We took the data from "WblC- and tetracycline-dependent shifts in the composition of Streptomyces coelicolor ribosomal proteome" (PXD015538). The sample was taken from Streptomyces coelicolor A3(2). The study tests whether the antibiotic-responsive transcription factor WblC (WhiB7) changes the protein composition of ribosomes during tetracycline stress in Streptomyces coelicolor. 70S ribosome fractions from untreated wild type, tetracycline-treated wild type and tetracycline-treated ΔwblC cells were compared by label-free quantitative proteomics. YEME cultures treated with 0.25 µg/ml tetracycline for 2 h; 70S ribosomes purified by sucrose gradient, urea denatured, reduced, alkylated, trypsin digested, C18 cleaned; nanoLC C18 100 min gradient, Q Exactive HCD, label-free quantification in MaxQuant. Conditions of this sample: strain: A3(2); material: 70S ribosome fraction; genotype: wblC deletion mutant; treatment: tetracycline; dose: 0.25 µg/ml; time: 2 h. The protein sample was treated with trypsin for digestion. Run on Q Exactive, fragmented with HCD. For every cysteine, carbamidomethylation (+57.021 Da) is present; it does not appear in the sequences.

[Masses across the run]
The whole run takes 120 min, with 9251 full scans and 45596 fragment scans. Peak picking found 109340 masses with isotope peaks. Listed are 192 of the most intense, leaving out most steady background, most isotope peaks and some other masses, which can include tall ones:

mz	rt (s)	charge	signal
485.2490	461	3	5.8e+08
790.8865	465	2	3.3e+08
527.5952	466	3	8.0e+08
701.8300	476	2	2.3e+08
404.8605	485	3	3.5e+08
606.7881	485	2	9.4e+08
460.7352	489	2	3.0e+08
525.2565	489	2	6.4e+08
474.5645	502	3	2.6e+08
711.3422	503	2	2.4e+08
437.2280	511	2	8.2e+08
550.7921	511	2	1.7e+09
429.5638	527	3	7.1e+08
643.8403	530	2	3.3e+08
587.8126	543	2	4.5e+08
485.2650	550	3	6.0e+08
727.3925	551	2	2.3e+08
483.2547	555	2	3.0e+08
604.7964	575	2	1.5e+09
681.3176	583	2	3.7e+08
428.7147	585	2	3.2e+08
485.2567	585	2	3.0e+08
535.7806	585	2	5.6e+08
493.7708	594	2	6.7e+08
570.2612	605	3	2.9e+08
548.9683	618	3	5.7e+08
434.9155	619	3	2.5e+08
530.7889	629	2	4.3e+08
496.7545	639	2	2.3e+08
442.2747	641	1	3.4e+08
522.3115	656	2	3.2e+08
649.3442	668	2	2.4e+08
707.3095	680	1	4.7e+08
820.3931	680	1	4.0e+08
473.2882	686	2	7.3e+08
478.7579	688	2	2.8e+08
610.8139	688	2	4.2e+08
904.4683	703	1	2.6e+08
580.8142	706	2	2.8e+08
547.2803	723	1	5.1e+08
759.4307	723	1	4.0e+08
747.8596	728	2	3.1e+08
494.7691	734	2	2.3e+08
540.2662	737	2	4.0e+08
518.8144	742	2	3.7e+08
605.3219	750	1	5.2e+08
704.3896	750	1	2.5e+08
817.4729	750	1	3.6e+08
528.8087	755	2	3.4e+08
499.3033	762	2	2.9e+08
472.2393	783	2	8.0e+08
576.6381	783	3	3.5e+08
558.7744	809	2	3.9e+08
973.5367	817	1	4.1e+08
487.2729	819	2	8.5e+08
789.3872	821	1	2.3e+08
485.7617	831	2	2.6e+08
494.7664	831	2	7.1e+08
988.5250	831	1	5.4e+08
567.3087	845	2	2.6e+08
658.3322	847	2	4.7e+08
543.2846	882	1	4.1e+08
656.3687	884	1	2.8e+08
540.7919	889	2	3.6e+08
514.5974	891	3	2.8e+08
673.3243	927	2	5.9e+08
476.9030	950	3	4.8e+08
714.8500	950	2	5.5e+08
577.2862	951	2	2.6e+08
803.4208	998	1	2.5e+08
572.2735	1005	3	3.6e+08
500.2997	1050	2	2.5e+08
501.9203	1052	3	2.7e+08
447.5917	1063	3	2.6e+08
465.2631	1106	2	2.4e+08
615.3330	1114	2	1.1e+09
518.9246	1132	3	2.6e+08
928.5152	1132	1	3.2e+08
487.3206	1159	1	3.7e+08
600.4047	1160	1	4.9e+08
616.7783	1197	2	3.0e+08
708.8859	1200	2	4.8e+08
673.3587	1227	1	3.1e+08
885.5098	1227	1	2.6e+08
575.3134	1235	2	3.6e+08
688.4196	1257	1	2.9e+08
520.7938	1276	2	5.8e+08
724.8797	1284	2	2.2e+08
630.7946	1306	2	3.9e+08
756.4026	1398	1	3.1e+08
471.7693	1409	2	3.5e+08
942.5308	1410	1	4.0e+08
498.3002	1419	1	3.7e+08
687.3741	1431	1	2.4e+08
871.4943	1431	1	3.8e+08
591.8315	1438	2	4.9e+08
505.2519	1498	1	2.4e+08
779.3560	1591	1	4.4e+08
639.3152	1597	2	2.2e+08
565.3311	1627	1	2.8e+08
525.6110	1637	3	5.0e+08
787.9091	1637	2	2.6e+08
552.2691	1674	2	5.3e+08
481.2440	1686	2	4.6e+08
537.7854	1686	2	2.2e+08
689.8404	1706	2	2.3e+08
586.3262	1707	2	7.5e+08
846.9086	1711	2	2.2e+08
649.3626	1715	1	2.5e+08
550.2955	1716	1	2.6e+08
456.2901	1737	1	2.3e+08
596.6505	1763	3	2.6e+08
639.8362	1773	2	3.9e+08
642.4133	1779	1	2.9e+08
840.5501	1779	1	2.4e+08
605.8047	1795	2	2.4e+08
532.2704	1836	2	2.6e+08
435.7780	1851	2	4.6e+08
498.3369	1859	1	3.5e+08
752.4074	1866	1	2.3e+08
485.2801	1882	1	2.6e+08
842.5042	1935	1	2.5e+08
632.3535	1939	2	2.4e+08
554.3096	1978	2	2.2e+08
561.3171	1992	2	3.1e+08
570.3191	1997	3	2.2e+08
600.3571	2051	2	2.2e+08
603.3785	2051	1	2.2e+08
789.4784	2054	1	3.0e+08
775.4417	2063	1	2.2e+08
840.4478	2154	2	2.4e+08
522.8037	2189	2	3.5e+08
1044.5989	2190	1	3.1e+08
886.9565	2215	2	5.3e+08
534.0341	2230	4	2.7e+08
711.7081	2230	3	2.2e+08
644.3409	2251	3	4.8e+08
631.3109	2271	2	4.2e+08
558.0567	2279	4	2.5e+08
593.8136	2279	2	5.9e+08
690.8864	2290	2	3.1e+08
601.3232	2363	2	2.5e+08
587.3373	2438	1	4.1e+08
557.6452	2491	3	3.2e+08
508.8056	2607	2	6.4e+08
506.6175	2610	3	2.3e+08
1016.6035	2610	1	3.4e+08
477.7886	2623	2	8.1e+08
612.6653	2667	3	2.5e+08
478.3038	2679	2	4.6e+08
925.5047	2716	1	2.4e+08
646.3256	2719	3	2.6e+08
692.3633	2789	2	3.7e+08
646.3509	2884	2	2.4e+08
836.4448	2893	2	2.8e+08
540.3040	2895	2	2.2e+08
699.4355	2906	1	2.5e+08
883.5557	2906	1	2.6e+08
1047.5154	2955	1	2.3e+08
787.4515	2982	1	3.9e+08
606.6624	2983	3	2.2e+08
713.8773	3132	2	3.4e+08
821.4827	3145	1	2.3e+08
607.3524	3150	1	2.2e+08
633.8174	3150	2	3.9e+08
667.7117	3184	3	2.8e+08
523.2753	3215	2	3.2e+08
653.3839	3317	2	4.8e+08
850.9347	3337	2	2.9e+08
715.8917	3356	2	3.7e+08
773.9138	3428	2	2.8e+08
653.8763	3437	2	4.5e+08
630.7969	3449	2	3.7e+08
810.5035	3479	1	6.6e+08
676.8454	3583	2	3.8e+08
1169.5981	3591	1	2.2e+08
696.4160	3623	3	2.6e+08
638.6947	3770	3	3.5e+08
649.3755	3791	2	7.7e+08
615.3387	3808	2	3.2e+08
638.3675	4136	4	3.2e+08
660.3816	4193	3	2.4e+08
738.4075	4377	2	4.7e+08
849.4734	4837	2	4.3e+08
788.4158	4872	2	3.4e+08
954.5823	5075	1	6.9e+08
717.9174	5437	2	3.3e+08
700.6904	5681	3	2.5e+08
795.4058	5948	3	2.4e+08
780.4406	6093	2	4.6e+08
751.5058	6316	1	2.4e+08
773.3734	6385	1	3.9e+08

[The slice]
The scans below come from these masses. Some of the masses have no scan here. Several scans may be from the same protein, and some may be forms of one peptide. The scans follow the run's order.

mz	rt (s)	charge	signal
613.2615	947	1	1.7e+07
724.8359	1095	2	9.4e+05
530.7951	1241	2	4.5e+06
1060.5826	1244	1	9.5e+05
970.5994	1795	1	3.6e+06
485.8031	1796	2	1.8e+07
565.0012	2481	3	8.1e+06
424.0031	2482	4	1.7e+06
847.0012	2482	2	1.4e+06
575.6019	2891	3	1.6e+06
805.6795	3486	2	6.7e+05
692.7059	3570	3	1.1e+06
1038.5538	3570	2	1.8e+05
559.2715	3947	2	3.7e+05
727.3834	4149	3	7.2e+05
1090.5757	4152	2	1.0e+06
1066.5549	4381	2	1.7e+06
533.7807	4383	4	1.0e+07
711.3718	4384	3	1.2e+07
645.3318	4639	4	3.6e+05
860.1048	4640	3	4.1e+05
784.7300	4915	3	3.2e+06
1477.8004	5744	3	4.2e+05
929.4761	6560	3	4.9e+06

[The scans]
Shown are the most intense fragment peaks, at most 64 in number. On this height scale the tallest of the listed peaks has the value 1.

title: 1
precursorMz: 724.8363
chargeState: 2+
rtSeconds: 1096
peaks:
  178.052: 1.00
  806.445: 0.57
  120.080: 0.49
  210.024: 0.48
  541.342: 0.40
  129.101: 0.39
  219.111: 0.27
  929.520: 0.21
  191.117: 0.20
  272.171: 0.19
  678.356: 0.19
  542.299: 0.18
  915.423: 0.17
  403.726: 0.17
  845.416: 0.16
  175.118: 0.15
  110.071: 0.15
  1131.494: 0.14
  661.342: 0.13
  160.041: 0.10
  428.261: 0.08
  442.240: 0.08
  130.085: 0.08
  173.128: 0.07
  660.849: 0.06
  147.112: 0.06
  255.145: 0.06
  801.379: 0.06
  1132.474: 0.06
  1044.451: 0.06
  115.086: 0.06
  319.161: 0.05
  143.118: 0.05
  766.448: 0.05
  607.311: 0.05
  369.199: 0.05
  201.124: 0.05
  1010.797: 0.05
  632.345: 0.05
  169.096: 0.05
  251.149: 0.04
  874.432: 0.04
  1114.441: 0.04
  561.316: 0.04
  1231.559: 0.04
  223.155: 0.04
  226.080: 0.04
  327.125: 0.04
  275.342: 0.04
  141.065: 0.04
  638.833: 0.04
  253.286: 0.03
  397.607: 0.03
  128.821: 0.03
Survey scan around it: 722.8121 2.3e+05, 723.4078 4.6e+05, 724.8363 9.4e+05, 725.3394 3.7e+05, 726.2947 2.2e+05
Assignments: 175.118 [y1+], 272.171 [y2+], 542.299 [y5+], 801.379 [y8+], 915.423 [y9+], 1131.494 [y11+], 219.111 [b2+], 255.145 [y2-NH3+], 191.117 [a2+], 120.080 [imm F]
Interpretation: FAVSENSGDAAQPR - 99%

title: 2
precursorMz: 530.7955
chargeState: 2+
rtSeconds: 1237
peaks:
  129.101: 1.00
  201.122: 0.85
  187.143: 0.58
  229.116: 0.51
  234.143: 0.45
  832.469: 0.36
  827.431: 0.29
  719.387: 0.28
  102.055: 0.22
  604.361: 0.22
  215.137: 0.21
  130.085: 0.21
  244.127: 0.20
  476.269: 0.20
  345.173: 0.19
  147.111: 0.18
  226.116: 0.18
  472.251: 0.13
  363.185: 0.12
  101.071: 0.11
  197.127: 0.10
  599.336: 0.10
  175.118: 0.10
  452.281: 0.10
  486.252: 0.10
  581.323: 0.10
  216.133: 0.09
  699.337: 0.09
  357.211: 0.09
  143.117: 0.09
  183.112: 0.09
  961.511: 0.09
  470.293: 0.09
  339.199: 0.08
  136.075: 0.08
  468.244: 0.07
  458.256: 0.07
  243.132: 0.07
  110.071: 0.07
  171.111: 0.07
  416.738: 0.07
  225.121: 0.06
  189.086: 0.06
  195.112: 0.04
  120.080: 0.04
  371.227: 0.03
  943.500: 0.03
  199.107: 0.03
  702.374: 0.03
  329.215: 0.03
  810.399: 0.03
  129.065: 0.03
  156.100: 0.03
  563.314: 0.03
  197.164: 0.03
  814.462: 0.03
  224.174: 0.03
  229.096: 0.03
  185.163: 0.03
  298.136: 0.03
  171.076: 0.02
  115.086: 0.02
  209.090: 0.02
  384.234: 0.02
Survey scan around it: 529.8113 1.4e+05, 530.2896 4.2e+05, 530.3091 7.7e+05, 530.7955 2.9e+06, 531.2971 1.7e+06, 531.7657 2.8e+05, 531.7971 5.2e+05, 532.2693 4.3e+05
Assignments: 147.111 [y1+], 234.143 [y2+], 363.185 [y3+], 476.269 [y4+], 604.361 [y5+], 719.387 [y6+], 832.469 [y7+], 416.738 [y7++], 961.511 [y8+], 229.116 [b2+], 129.101 [y1-H2O+], 130.085 [y1-NH3+], 216.133 [y2-H2O+], 345.173 [y3-H2O+], 458.256 [y4-H2O+], 814.462 [y7-H2O+], 943.500 [y8-H2O+], 472.251 [y8-H2O++], 201.122 [a2+], 215.137 [EI-CO internal], 225.121 [EI-H2O internal], 243.132 [EI internal], 244.127 [DK internal], 357.211 [IDK internal], 371.227 [KLE internal], 470.293 [IDKL internal], 486.252 [EIDK internal], 102.055 [imm E]
Interpretation: VEIDKLESK - 99%

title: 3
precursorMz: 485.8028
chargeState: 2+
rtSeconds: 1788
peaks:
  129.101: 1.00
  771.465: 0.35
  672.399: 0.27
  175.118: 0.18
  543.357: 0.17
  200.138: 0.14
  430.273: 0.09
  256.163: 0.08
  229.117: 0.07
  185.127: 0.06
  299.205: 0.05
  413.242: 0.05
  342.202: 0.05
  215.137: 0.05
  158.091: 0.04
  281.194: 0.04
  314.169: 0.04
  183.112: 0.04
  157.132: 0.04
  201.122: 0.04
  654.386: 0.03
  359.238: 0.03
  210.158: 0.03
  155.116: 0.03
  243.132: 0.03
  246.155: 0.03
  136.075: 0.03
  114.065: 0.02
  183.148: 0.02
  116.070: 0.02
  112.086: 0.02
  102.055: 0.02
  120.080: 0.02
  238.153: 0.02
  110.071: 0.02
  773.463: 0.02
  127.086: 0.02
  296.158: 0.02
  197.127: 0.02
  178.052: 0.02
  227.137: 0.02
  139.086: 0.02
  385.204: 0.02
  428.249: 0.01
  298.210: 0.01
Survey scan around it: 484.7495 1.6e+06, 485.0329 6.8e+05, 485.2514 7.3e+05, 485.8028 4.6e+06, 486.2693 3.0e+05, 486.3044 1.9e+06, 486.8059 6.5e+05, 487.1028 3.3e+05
Assignments: 175.118 [y1+], 246.155 [y2+], 359.238 [y3+], 430.273 [y4+], 543.357 [y5+], 672.399 [y6+], 771.465 [y7+], 200.138 [b2+], 299.205 [b3+], 428.249 [b4+], 158.091 [y1-NH3+], 654.386 [y6-H2O+], 183.112 [b2-NH3+], 281.194 [b3-H2O+], 157.132 [IA-CO internal], 185.127 [IA internal], 201.122 [VE-CO internal], 215.137 [EI-CO internal], 229.117 [VE internal], 243.132 [EI internal], 256.163 [ALA internal], 296.158 [EIA-H2O internal], 298.210 [IAL internal], 314.169 [EIA internal], 342.202 [VEI internal], 102.055 [imm E], 112.086 [imm R-NH3]
Interpretation: AKVEIALAR - 99%

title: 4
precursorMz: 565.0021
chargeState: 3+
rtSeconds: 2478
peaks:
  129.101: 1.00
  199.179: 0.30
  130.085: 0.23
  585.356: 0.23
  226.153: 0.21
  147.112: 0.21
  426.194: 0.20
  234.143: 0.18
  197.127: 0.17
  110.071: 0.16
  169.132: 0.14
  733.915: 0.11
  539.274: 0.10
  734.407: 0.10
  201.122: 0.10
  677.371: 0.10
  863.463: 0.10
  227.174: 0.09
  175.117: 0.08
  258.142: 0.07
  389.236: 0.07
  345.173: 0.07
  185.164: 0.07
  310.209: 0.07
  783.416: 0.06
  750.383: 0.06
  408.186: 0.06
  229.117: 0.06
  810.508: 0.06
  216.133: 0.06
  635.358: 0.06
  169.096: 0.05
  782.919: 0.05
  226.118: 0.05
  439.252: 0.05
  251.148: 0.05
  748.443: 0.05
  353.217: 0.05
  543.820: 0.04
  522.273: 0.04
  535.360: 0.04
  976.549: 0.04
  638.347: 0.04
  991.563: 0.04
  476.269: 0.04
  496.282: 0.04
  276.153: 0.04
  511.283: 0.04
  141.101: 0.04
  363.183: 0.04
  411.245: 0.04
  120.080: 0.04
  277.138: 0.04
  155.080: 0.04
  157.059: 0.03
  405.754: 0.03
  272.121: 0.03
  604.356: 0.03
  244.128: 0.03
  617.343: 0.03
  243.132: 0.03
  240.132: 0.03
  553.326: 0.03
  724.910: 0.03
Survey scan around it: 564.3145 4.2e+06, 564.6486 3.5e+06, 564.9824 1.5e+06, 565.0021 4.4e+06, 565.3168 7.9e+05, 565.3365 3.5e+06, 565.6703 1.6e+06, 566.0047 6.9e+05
Compared with scan 2, this peptide measures about 632.41 Da heavier. The peaks in common include scan 2's y1+, y2+, y3+, y4+ and y5+.
Assignments: 147.112 [y1+], 234.143 [y2+], 363.183 [y3+], 476.269 [y4+], 604.356 [y5+], 677.371 [y11++], 733.915 [y12++], 227.174 [b2+], 129.101 [y1-H2O+], 130.085 [y1-NH3+], 216.133 [y2-H2O+], 345.173 [y3-H2O+], 724.910 [y12-H2O++], 199.179 [a2+], 522.273 [HRVE internal], 110.071 [imm H]
Interpretation: LLLHRVEIDKLESK - 98%

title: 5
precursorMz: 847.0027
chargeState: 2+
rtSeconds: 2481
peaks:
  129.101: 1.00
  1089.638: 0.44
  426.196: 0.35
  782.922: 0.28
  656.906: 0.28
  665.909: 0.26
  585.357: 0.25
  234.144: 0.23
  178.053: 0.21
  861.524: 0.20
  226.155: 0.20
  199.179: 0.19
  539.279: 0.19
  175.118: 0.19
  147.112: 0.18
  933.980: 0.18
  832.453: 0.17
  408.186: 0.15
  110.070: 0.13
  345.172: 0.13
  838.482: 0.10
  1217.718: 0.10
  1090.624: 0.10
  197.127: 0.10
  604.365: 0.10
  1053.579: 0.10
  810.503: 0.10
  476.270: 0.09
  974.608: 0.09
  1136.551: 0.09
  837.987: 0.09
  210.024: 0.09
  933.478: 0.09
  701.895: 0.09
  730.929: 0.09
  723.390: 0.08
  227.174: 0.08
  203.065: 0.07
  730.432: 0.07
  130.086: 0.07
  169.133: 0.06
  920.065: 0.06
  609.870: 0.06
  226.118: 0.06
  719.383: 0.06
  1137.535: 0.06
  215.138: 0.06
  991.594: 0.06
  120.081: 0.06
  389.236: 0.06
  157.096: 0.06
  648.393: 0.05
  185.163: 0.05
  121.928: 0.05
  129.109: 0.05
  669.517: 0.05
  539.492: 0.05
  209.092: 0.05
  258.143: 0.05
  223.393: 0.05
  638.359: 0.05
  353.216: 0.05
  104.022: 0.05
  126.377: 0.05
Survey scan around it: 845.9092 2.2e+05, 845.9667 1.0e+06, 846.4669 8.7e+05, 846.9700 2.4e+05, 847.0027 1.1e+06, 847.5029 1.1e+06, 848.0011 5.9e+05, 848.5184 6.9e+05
Same neutral mass as scan 4, in a different charge state and at about the same time. The peaks in common include scan 4's b2+, y1+, y2+, y4+ and y5+.
Assignments: 147.112 [y1+], 234.144 [y2+], 476.270 [y4+], 604.365 [y5+], 719.383 [y6+], 227.174 [b2+], 861.524 [b7+], 974.608 [b8+], 1089.638 [b9+], 1217.718 [b10+], 665.909 [b11++], 730.432 [b12++], 129.101 [y1-H2O+], 130.086 [y1-NH3+], 345.172 [y3-H2O+], 656.906 [b11-H2O++], 199.179 [a2+], 837.987 [parent-H2O++], 838.482 [parent-NH3++], 110.070 [imm H], 730.929 [b12++ isotope]
Interpretation: LLLHRVEIDKLESK - 99%

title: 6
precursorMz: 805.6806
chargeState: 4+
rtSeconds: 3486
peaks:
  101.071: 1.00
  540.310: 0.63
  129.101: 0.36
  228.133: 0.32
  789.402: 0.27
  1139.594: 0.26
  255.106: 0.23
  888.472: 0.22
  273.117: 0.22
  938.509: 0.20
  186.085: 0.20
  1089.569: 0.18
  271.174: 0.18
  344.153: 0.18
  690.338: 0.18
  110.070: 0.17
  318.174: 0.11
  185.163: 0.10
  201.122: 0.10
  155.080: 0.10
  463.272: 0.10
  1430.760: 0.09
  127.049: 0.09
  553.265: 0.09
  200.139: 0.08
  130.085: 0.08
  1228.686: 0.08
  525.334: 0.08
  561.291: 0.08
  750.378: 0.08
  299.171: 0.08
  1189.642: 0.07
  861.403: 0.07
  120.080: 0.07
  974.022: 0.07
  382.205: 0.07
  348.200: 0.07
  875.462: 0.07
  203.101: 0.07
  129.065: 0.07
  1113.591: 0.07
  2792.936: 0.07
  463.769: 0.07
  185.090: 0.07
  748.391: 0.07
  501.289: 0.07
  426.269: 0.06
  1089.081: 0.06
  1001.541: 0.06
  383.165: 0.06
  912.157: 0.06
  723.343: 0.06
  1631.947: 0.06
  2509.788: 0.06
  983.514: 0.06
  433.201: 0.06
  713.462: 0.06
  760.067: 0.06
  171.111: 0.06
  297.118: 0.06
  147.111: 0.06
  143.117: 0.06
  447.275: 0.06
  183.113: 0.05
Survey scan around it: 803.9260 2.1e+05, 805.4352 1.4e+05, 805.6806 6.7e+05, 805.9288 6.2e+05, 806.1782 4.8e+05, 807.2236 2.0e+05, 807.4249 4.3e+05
Assignments: nothing assigned
Interpretation: none found

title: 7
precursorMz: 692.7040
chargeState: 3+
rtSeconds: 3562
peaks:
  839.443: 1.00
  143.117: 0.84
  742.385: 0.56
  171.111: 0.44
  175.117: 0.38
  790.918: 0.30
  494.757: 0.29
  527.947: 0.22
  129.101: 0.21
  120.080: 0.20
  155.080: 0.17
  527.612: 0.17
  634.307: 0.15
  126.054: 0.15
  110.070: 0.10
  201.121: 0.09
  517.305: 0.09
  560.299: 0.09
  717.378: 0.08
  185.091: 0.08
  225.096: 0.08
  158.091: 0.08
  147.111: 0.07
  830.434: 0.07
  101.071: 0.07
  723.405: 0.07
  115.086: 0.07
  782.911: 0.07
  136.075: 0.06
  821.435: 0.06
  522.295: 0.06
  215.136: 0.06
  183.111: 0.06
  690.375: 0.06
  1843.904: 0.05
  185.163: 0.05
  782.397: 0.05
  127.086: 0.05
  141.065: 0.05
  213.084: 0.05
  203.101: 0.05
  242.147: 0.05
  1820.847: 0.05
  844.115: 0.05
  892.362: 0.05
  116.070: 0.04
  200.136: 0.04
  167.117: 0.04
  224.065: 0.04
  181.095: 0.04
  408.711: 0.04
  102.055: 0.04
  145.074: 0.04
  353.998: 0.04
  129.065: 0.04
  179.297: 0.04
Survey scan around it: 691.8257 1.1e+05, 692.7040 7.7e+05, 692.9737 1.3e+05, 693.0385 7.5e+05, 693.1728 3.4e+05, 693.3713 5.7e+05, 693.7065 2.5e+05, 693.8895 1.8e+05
Assignments: 175.117 [y1+], 517.305 [y5+], 717.378 [y7+], 494.757 [y9++], 742.385 [y14++], 790.918 [y15++], 839.443 [y16++], 171.111 [b2+], 690.375 [b7+], 158.091 [y1-NH3+], 782.397 [y15-NH3++], 830.434 [y16-H2O++], 143.117 [a2+], 127.086 [PG-CO internal], 155.080 [PG internal], 185.091 [DP-CO internal], 213.084 [DP internal], 102.055 [imm E]
Interpretation: AVIDPPPGLIDDRAEIASAR - 90%

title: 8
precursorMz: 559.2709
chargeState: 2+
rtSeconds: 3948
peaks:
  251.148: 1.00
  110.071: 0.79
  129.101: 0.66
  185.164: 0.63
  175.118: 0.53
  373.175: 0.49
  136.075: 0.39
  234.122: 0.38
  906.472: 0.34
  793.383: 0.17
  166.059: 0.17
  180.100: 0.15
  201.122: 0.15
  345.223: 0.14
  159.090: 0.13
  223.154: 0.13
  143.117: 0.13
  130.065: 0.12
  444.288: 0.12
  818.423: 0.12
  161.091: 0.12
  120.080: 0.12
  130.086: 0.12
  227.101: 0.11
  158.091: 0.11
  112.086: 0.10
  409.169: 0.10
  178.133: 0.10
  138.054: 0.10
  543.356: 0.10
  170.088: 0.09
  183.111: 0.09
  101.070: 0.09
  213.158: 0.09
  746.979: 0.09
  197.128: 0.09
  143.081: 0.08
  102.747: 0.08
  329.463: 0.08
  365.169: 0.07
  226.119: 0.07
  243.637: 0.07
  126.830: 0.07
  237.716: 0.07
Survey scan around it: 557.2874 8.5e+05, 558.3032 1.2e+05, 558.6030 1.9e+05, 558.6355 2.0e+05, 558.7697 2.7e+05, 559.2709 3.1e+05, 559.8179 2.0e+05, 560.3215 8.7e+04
Assignments: nothing assigned
Interpretation: none found

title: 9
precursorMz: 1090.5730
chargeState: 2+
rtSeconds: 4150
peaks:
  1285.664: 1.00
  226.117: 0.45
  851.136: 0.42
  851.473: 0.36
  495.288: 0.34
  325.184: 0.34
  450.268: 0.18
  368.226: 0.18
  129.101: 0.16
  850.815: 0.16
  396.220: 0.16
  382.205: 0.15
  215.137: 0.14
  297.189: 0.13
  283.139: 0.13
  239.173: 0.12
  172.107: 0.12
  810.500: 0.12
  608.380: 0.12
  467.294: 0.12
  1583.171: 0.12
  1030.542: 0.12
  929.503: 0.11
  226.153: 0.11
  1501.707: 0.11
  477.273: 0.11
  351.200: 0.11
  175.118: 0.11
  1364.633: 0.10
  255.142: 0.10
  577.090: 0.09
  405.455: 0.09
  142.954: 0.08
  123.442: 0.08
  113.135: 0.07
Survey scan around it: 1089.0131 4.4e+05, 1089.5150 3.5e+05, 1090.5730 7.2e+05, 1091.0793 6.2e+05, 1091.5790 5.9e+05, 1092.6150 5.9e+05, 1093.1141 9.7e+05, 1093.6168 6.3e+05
Assignments: 175.118 [y1+], 929.503 [y9+], 1030.542 [y10+], 1285.664 [y13+], 325.184 [b4+], 396.220 [b5+], 495.288 [b6+], 477.273 [b6-H2O+], 297.189 [a4+], 368.226 [a5+], 467.294 [a6+], 226.117 [PGA internal], 283.139 [GPGA internal]
Interpretation: LGPGAVLATDPASTGPLTIESGR - 90%

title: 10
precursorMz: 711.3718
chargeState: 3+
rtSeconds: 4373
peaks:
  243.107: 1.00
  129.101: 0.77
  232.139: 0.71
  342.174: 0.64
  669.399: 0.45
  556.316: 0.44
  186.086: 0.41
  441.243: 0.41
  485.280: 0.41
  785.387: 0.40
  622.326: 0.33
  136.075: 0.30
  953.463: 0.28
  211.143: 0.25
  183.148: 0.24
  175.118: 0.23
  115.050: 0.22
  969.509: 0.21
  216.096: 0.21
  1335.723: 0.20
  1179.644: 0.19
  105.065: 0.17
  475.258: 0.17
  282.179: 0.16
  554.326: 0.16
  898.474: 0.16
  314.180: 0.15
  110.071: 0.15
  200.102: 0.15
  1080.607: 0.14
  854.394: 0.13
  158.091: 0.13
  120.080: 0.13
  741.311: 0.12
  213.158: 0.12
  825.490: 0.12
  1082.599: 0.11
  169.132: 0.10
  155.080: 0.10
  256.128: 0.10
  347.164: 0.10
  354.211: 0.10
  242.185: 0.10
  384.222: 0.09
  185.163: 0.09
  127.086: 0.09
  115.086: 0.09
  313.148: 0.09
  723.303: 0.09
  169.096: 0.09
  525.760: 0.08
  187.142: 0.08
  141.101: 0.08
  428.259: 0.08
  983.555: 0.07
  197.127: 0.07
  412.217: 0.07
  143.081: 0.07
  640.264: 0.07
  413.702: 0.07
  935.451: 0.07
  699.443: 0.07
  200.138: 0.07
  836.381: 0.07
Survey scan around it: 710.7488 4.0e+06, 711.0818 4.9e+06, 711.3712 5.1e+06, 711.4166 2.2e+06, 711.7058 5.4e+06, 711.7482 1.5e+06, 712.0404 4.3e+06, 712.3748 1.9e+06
Assignments: 175.118 [y1+], 232.139 [y2+], 347.164 [y3+], 475.258 [y4+], 622.326 [y5+], 785.387 [y6+], 898.474 [y7+], 969.509 [y8+], 1082.599 [y9+], 1179.644 [y10+], 216.096 [b2+], 640.264 [b6+], 741.311 [b7+], 854.394 [b8+], 953.463 [b9+], 525.760 [b10++], 158.091 [y1-NH3+], 723.303 [b7-H2O+], 836.381 [b8-H2O+], 935.451 [b9-H2O+], 282.179 [PLA internal], 110.071 [imm H], 120.080 [imm F], 136.075 [imm Y]
Interpretation: SQETGHTIVPLALYFKDGR - 99%

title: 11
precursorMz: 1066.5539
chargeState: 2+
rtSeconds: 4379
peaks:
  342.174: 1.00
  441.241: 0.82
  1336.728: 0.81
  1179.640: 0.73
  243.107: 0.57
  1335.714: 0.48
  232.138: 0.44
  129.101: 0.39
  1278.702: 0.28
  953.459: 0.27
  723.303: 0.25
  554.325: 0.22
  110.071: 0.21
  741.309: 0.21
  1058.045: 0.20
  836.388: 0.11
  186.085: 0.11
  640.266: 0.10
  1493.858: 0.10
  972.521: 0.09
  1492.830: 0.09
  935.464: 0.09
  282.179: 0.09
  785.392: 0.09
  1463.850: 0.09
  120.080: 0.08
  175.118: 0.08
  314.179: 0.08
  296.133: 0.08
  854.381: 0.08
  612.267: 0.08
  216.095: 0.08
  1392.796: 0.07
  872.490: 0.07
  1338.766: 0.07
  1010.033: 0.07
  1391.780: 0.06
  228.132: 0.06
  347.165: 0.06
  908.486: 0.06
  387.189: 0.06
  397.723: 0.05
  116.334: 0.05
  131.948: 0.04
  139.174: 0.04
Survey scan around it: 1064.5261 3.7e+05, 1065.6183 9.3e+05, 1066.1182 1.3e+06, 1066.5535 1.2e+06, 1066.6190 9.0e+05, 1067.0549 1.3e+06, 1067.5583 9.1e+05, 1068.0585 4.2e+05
The same neutral mass as scan 10, in a different charge state and at about the same time. The peaks in common include scan 10's b7+, b8+, b9+, y1+, y2+, y3+, y6+ and y10+.
Assignments: 175.118 [y1+], 232.138 [y2+], 347.165 [y3+], 785.392 [y6+], 1179.640 [y10+], 1278.702 [y11+], 1391.780 [y12+], 1492.830 [y13+], 216.095 [b2+], 640.266 [b6+], 741.309 [b7+], 854.381 [b8+], 953.459 [b9+], 723.303 [b7-H2O+], 836.388 [b8-H2O+], 935.464 [b9-H2O+], 612.267 [a6+], 1058.045 [parent-NH3++], 282.179 [PLA internal], 296.133 [TGH internal], 110.071 [imm H], 120.080 [imm F]
Interpretation: SQETGHTIVPLALYFKDGR - 99%

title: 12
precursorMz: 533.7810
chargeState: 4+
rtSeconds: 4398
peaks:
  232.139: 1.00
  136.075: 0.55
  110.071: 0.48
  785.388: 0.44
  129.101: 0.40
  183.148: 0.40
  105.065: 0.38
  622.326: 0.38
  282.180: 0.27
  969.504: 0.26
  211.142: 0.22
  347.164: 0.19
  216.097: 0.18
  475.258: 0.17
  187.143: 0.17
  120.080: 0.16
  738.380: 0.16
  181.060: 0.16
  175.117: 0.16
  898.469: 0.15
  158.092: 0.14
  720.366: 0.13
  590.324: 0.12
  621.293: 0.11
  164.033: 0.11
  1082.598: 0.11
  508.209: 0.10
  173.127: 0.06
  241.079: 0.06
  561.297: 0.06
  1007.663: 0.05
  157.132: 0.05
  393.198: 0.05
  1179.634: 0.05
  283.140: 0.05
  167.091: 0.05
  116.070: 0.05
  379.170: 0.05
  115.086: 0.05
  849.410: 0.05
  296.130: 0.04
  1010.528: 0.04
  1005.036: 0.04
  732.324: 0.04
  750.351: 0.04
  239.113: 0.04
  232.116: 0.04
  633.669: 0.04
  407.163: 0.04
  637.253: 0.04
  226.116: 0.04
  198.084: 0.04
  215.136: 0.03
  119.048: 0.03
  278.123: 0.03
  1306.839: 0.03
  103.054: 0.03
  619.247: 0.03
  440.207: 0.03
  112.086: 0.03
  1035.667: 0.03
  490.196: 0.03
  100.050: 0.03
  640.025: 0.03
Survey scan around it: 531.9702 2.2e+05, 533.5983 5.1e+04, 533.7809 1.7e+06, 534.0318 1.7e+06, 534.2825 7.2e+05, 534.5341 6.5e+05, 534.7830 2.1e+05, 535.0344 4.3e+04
Same neutral mass as scan 10, in a different charge state and at about the same time. The peaks in common include that scan's y3+, y4+, y5+, y6+, y7+, y8+, y9+ and y10+.
Assignments: 175.117 [y1+], 232.139 [y2+], 347.164 [y3+], 475.258 [y4+], 622.326 [y5+], 785.388 [y6+], 393.198 [y6++], 898.469 [y7+], 969.504 [y8+], 1082.598 [y9+], 1179.634 [y10+], 590.324 [y10++], 216.097 [b2+], 158.092 [y1-NH3+], 198.084 [b2-H2O+], 183.148 [PL-CO internal], 187.143 [TI-CO internal], 211.142 [PL internal], 215.136 [TI internal], 239.113 [HT internal], 278.123 [TGH-H2O internal], 282.180 [PLA internal], 296.130 [TGH internal], 110.071 [imm H], 112.086 [imm R-NH3], 120.080 [imm F], 136.075 [imm Y]
Interpretation: SQETGHTIVPLALYFKDGR - 99%

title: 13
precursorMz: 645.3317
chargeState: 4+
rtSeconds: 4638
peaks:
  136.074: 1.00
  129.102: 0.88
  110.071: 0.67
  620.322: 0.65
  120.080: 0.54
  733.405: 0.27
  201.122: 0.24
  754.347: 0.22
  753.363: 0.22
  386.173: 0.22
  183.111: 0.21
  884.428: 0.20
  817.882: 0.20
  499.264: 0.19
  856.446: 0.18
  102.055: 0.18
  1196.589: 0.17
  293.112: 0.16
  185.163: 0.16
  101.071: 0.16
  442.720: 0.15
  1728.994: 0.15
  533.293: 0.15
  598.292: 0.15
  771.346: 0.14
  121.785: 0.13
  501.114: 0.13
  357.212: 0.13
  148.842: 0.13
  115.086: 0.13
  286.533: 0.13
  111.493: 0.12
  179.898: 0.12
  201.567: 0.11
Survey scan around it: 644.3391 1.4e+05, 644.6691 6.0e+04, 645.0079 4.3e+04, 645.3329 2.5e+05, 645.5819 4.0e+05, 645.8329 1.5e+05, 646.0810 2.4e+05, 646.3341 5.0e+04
Assignments: 533.293 [y5+], 620.322 [y6+], 733.405 [y7+], 771.346 [b6+], 386.173 [b6++], 884.428 [b7+], 442.720 [b7++], 499.264 [b8++], 753.363 [b12++], 129.102 [y1-H2O+], 357.212 [y3-H2O+], 1196.589 [b10-NH3+], 598.292 [b10-H2O++], 183.111 [LS-H2O internal], 201.122 [LS internal], 293.112 [YE internal], 101.071 [imm Q], 102.055 [imm E], 110.071 [imm H], 136.074 [imm Y]
Interpretation: ARHDYQILDTYEAGLVLSGTEVK - 90%

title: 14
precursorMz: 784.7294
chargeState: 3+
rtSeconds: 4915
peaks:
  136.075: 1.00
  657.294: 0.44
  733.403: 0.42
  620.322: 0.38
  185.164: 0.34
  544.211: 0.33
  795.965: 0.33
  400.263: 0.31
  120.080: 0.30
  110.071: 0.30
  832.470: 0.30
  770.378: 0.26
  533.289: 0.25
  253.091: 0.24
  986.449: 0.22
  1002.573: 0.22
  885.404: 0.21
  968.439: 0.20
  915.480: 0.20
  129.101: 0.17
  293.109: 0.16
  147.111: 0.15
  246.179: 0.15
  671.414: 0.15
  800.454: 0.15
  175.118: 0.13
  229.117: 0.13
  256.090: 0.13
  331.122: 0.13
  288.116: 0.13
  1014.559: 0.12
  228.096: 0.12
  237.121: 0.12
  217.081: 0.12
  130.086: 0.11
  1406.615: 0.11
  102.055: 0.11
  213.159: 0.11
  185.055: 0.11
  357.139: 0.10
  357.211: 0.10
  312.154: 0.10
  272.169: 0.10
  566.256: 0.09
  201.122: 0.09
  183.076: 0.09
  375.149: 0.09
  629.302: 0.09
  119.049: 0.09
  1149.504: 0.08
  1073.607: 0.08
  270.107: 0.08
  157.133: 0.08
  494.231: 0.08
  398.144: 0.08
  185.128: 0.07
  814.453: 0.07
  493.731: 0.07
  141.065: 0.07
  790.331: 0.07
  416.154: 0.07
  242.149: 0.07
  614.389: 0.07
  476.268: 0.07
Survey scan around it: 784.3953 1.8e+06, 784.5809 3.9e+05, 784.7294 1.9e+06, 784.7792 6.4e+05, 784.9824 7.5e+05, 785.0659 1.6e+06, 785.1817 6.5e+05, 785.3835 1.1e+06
Assignments: 147.111 [y1+], 246.179 [y2+], 476.268 [y4+], 533.289 [y5+], 620.322 [y6+], 733.403 [y7+], 832.470 [y8+], 1002.573 [y10+], 1073.607 [y11+], 253.091 [b2+], 416.154 [b3+], 544.211 [b4+], 657.294 [b5+], 770.378 [b6+], 885.404 [b7+], 986.449 [b8+], 493.731 [b8++], 1149.504 [b9+], 1406.615 [b12+], 129.101 [y1-H2O+], 130.086 [y1-NH3+], 357.211 [y3-H2O+], 814.453 [y8-H2O+], 398.144 [b3-H2O+], 968.439 [b8-H2O+], 566.256 [b9-H2O++], 629.302 [a5+], 185.164 [LV-CO internal], 201.122 [LS internal], 213.159 [LV internal], 217.081 [DT internal], 229.117 [LD internal], 242.149 [QI internal], 270.107 [GTE-H2O internal], 288.116 [GTE internal], 293.109 [YE internal], 375.149 [SGTE internal], 102.055 [imm E], 110.071 [imm H], 136.075 [imm Y], 494.231 [b8++ isotope]
Interpretation: HDYQILDTYEAGLVLSGTEVK selected as M+1 - 99%

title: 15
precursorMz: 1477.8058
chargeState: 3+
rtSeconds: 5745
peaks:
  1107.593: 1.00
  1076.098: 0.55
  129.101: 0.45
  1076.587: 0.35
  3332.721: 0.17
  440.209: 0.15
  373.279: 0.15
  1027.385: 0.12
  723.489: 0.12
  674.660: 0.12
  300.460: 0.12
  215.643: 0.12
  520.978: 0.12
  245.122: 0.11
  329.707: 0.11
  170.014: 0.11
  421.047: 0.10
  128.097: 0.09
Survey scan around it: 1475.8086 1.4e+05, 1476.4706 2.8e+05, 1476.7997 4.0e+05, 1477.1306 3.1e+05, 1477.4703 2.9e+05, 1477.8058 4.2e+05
Assignments: nothing assigned
Interpretation: unassigned

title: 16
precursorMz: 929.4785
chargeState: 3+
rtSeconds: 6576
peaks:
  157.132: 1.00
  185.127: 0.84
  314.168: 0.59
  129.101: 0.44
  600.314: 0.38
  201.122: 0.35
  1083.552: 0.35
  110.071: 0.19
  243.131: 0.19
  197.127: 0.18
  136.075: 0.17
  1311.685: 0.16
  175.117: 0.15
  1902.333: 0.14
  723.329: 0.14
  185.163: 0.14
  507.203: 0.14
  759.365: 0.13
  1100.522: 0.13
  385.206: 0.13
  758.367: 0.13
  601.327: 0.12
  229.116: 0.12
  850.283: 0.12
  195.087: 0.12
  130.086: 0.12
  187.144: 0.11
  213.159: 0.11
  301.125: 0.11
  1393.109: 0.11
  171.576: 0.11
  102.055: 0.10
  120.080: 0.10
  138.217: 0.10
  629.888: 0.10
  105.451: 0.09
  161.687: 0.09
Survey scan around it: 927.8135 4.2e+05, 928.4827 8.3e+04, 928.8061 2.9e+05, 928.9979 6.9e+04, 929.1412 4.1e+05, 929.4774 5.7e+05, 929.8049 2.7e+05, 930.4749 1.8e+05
Assignments: nothing assigned
Interpretation: no confident match

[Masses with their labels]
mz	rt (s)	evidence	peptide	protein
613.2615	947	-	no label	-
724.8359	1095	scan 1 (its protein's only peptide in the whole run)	FAVSENSGDAAQPR	Secreted protein (Q9KXJ8) (rests on one peptide)
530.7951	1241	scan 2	VEIDKLESK	smpB
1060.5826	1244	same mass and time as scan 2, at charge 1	VEIDKLESK	smpB
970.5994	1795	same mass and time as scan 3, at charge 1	AKVEIALAR	smpB
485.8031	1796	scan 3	AKVEIALAR	smpB
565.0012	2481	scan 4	LLLHRVEIDKLESK	smpB
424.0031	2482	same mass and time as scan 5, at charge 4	LLLHRVEIDKLESK	smpB
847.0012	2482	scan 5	LLLHRVEIDKLESK	smpB
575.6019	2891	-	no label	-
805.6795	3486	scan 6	no label	-
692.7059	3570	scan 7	AVIDPPPGLIDDRAEIASAR	rimM
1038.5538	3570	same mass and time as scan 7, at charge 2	AVIDPPPGLIDDRAEIASAR	rimM
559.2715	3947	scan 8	no label	-
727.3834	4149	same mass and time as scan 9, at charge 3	LGPGAVLATDPASTGPLTIESGR	rimM
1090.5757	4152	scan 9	LGPGAVLATDPASTGPLTIESGR	rimM
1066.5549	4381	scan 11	SQETGHTIVPLALYFKDGR	smpB
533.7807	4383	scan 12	SQETGHTIVPLALYFKDGR	smpB
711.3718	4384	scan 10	SQETGHTIVPLALYFKDGR	smpB
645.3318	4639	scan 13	ARHDYQILDTYEAGLVLSGTEVK	smpB
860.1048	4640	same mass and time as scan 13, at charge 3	ARHDYQILDTYEAGLVLSGTEVK	smpB
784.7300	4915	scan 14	HDYQILDTYEAGLVLSGTEVK selected as M+1	smpB
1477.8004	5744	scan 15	no label	-
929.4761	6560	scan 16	no label	-

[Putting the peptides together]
- Scans 2, 3, 4, 5, 10, 11, 12, 13 and 14: 6 peptides of SsrA-binding protein (smpB, Q9L1S9). These scans cover residues 16-38 and 85-126 of its 159 residues.
- Scans 7 and 9: 2 peptides of Ribosome maturation factor RimM (rimM, P0A4D3). These scans cover residues 31-53 and 158-177 of its 188 residues.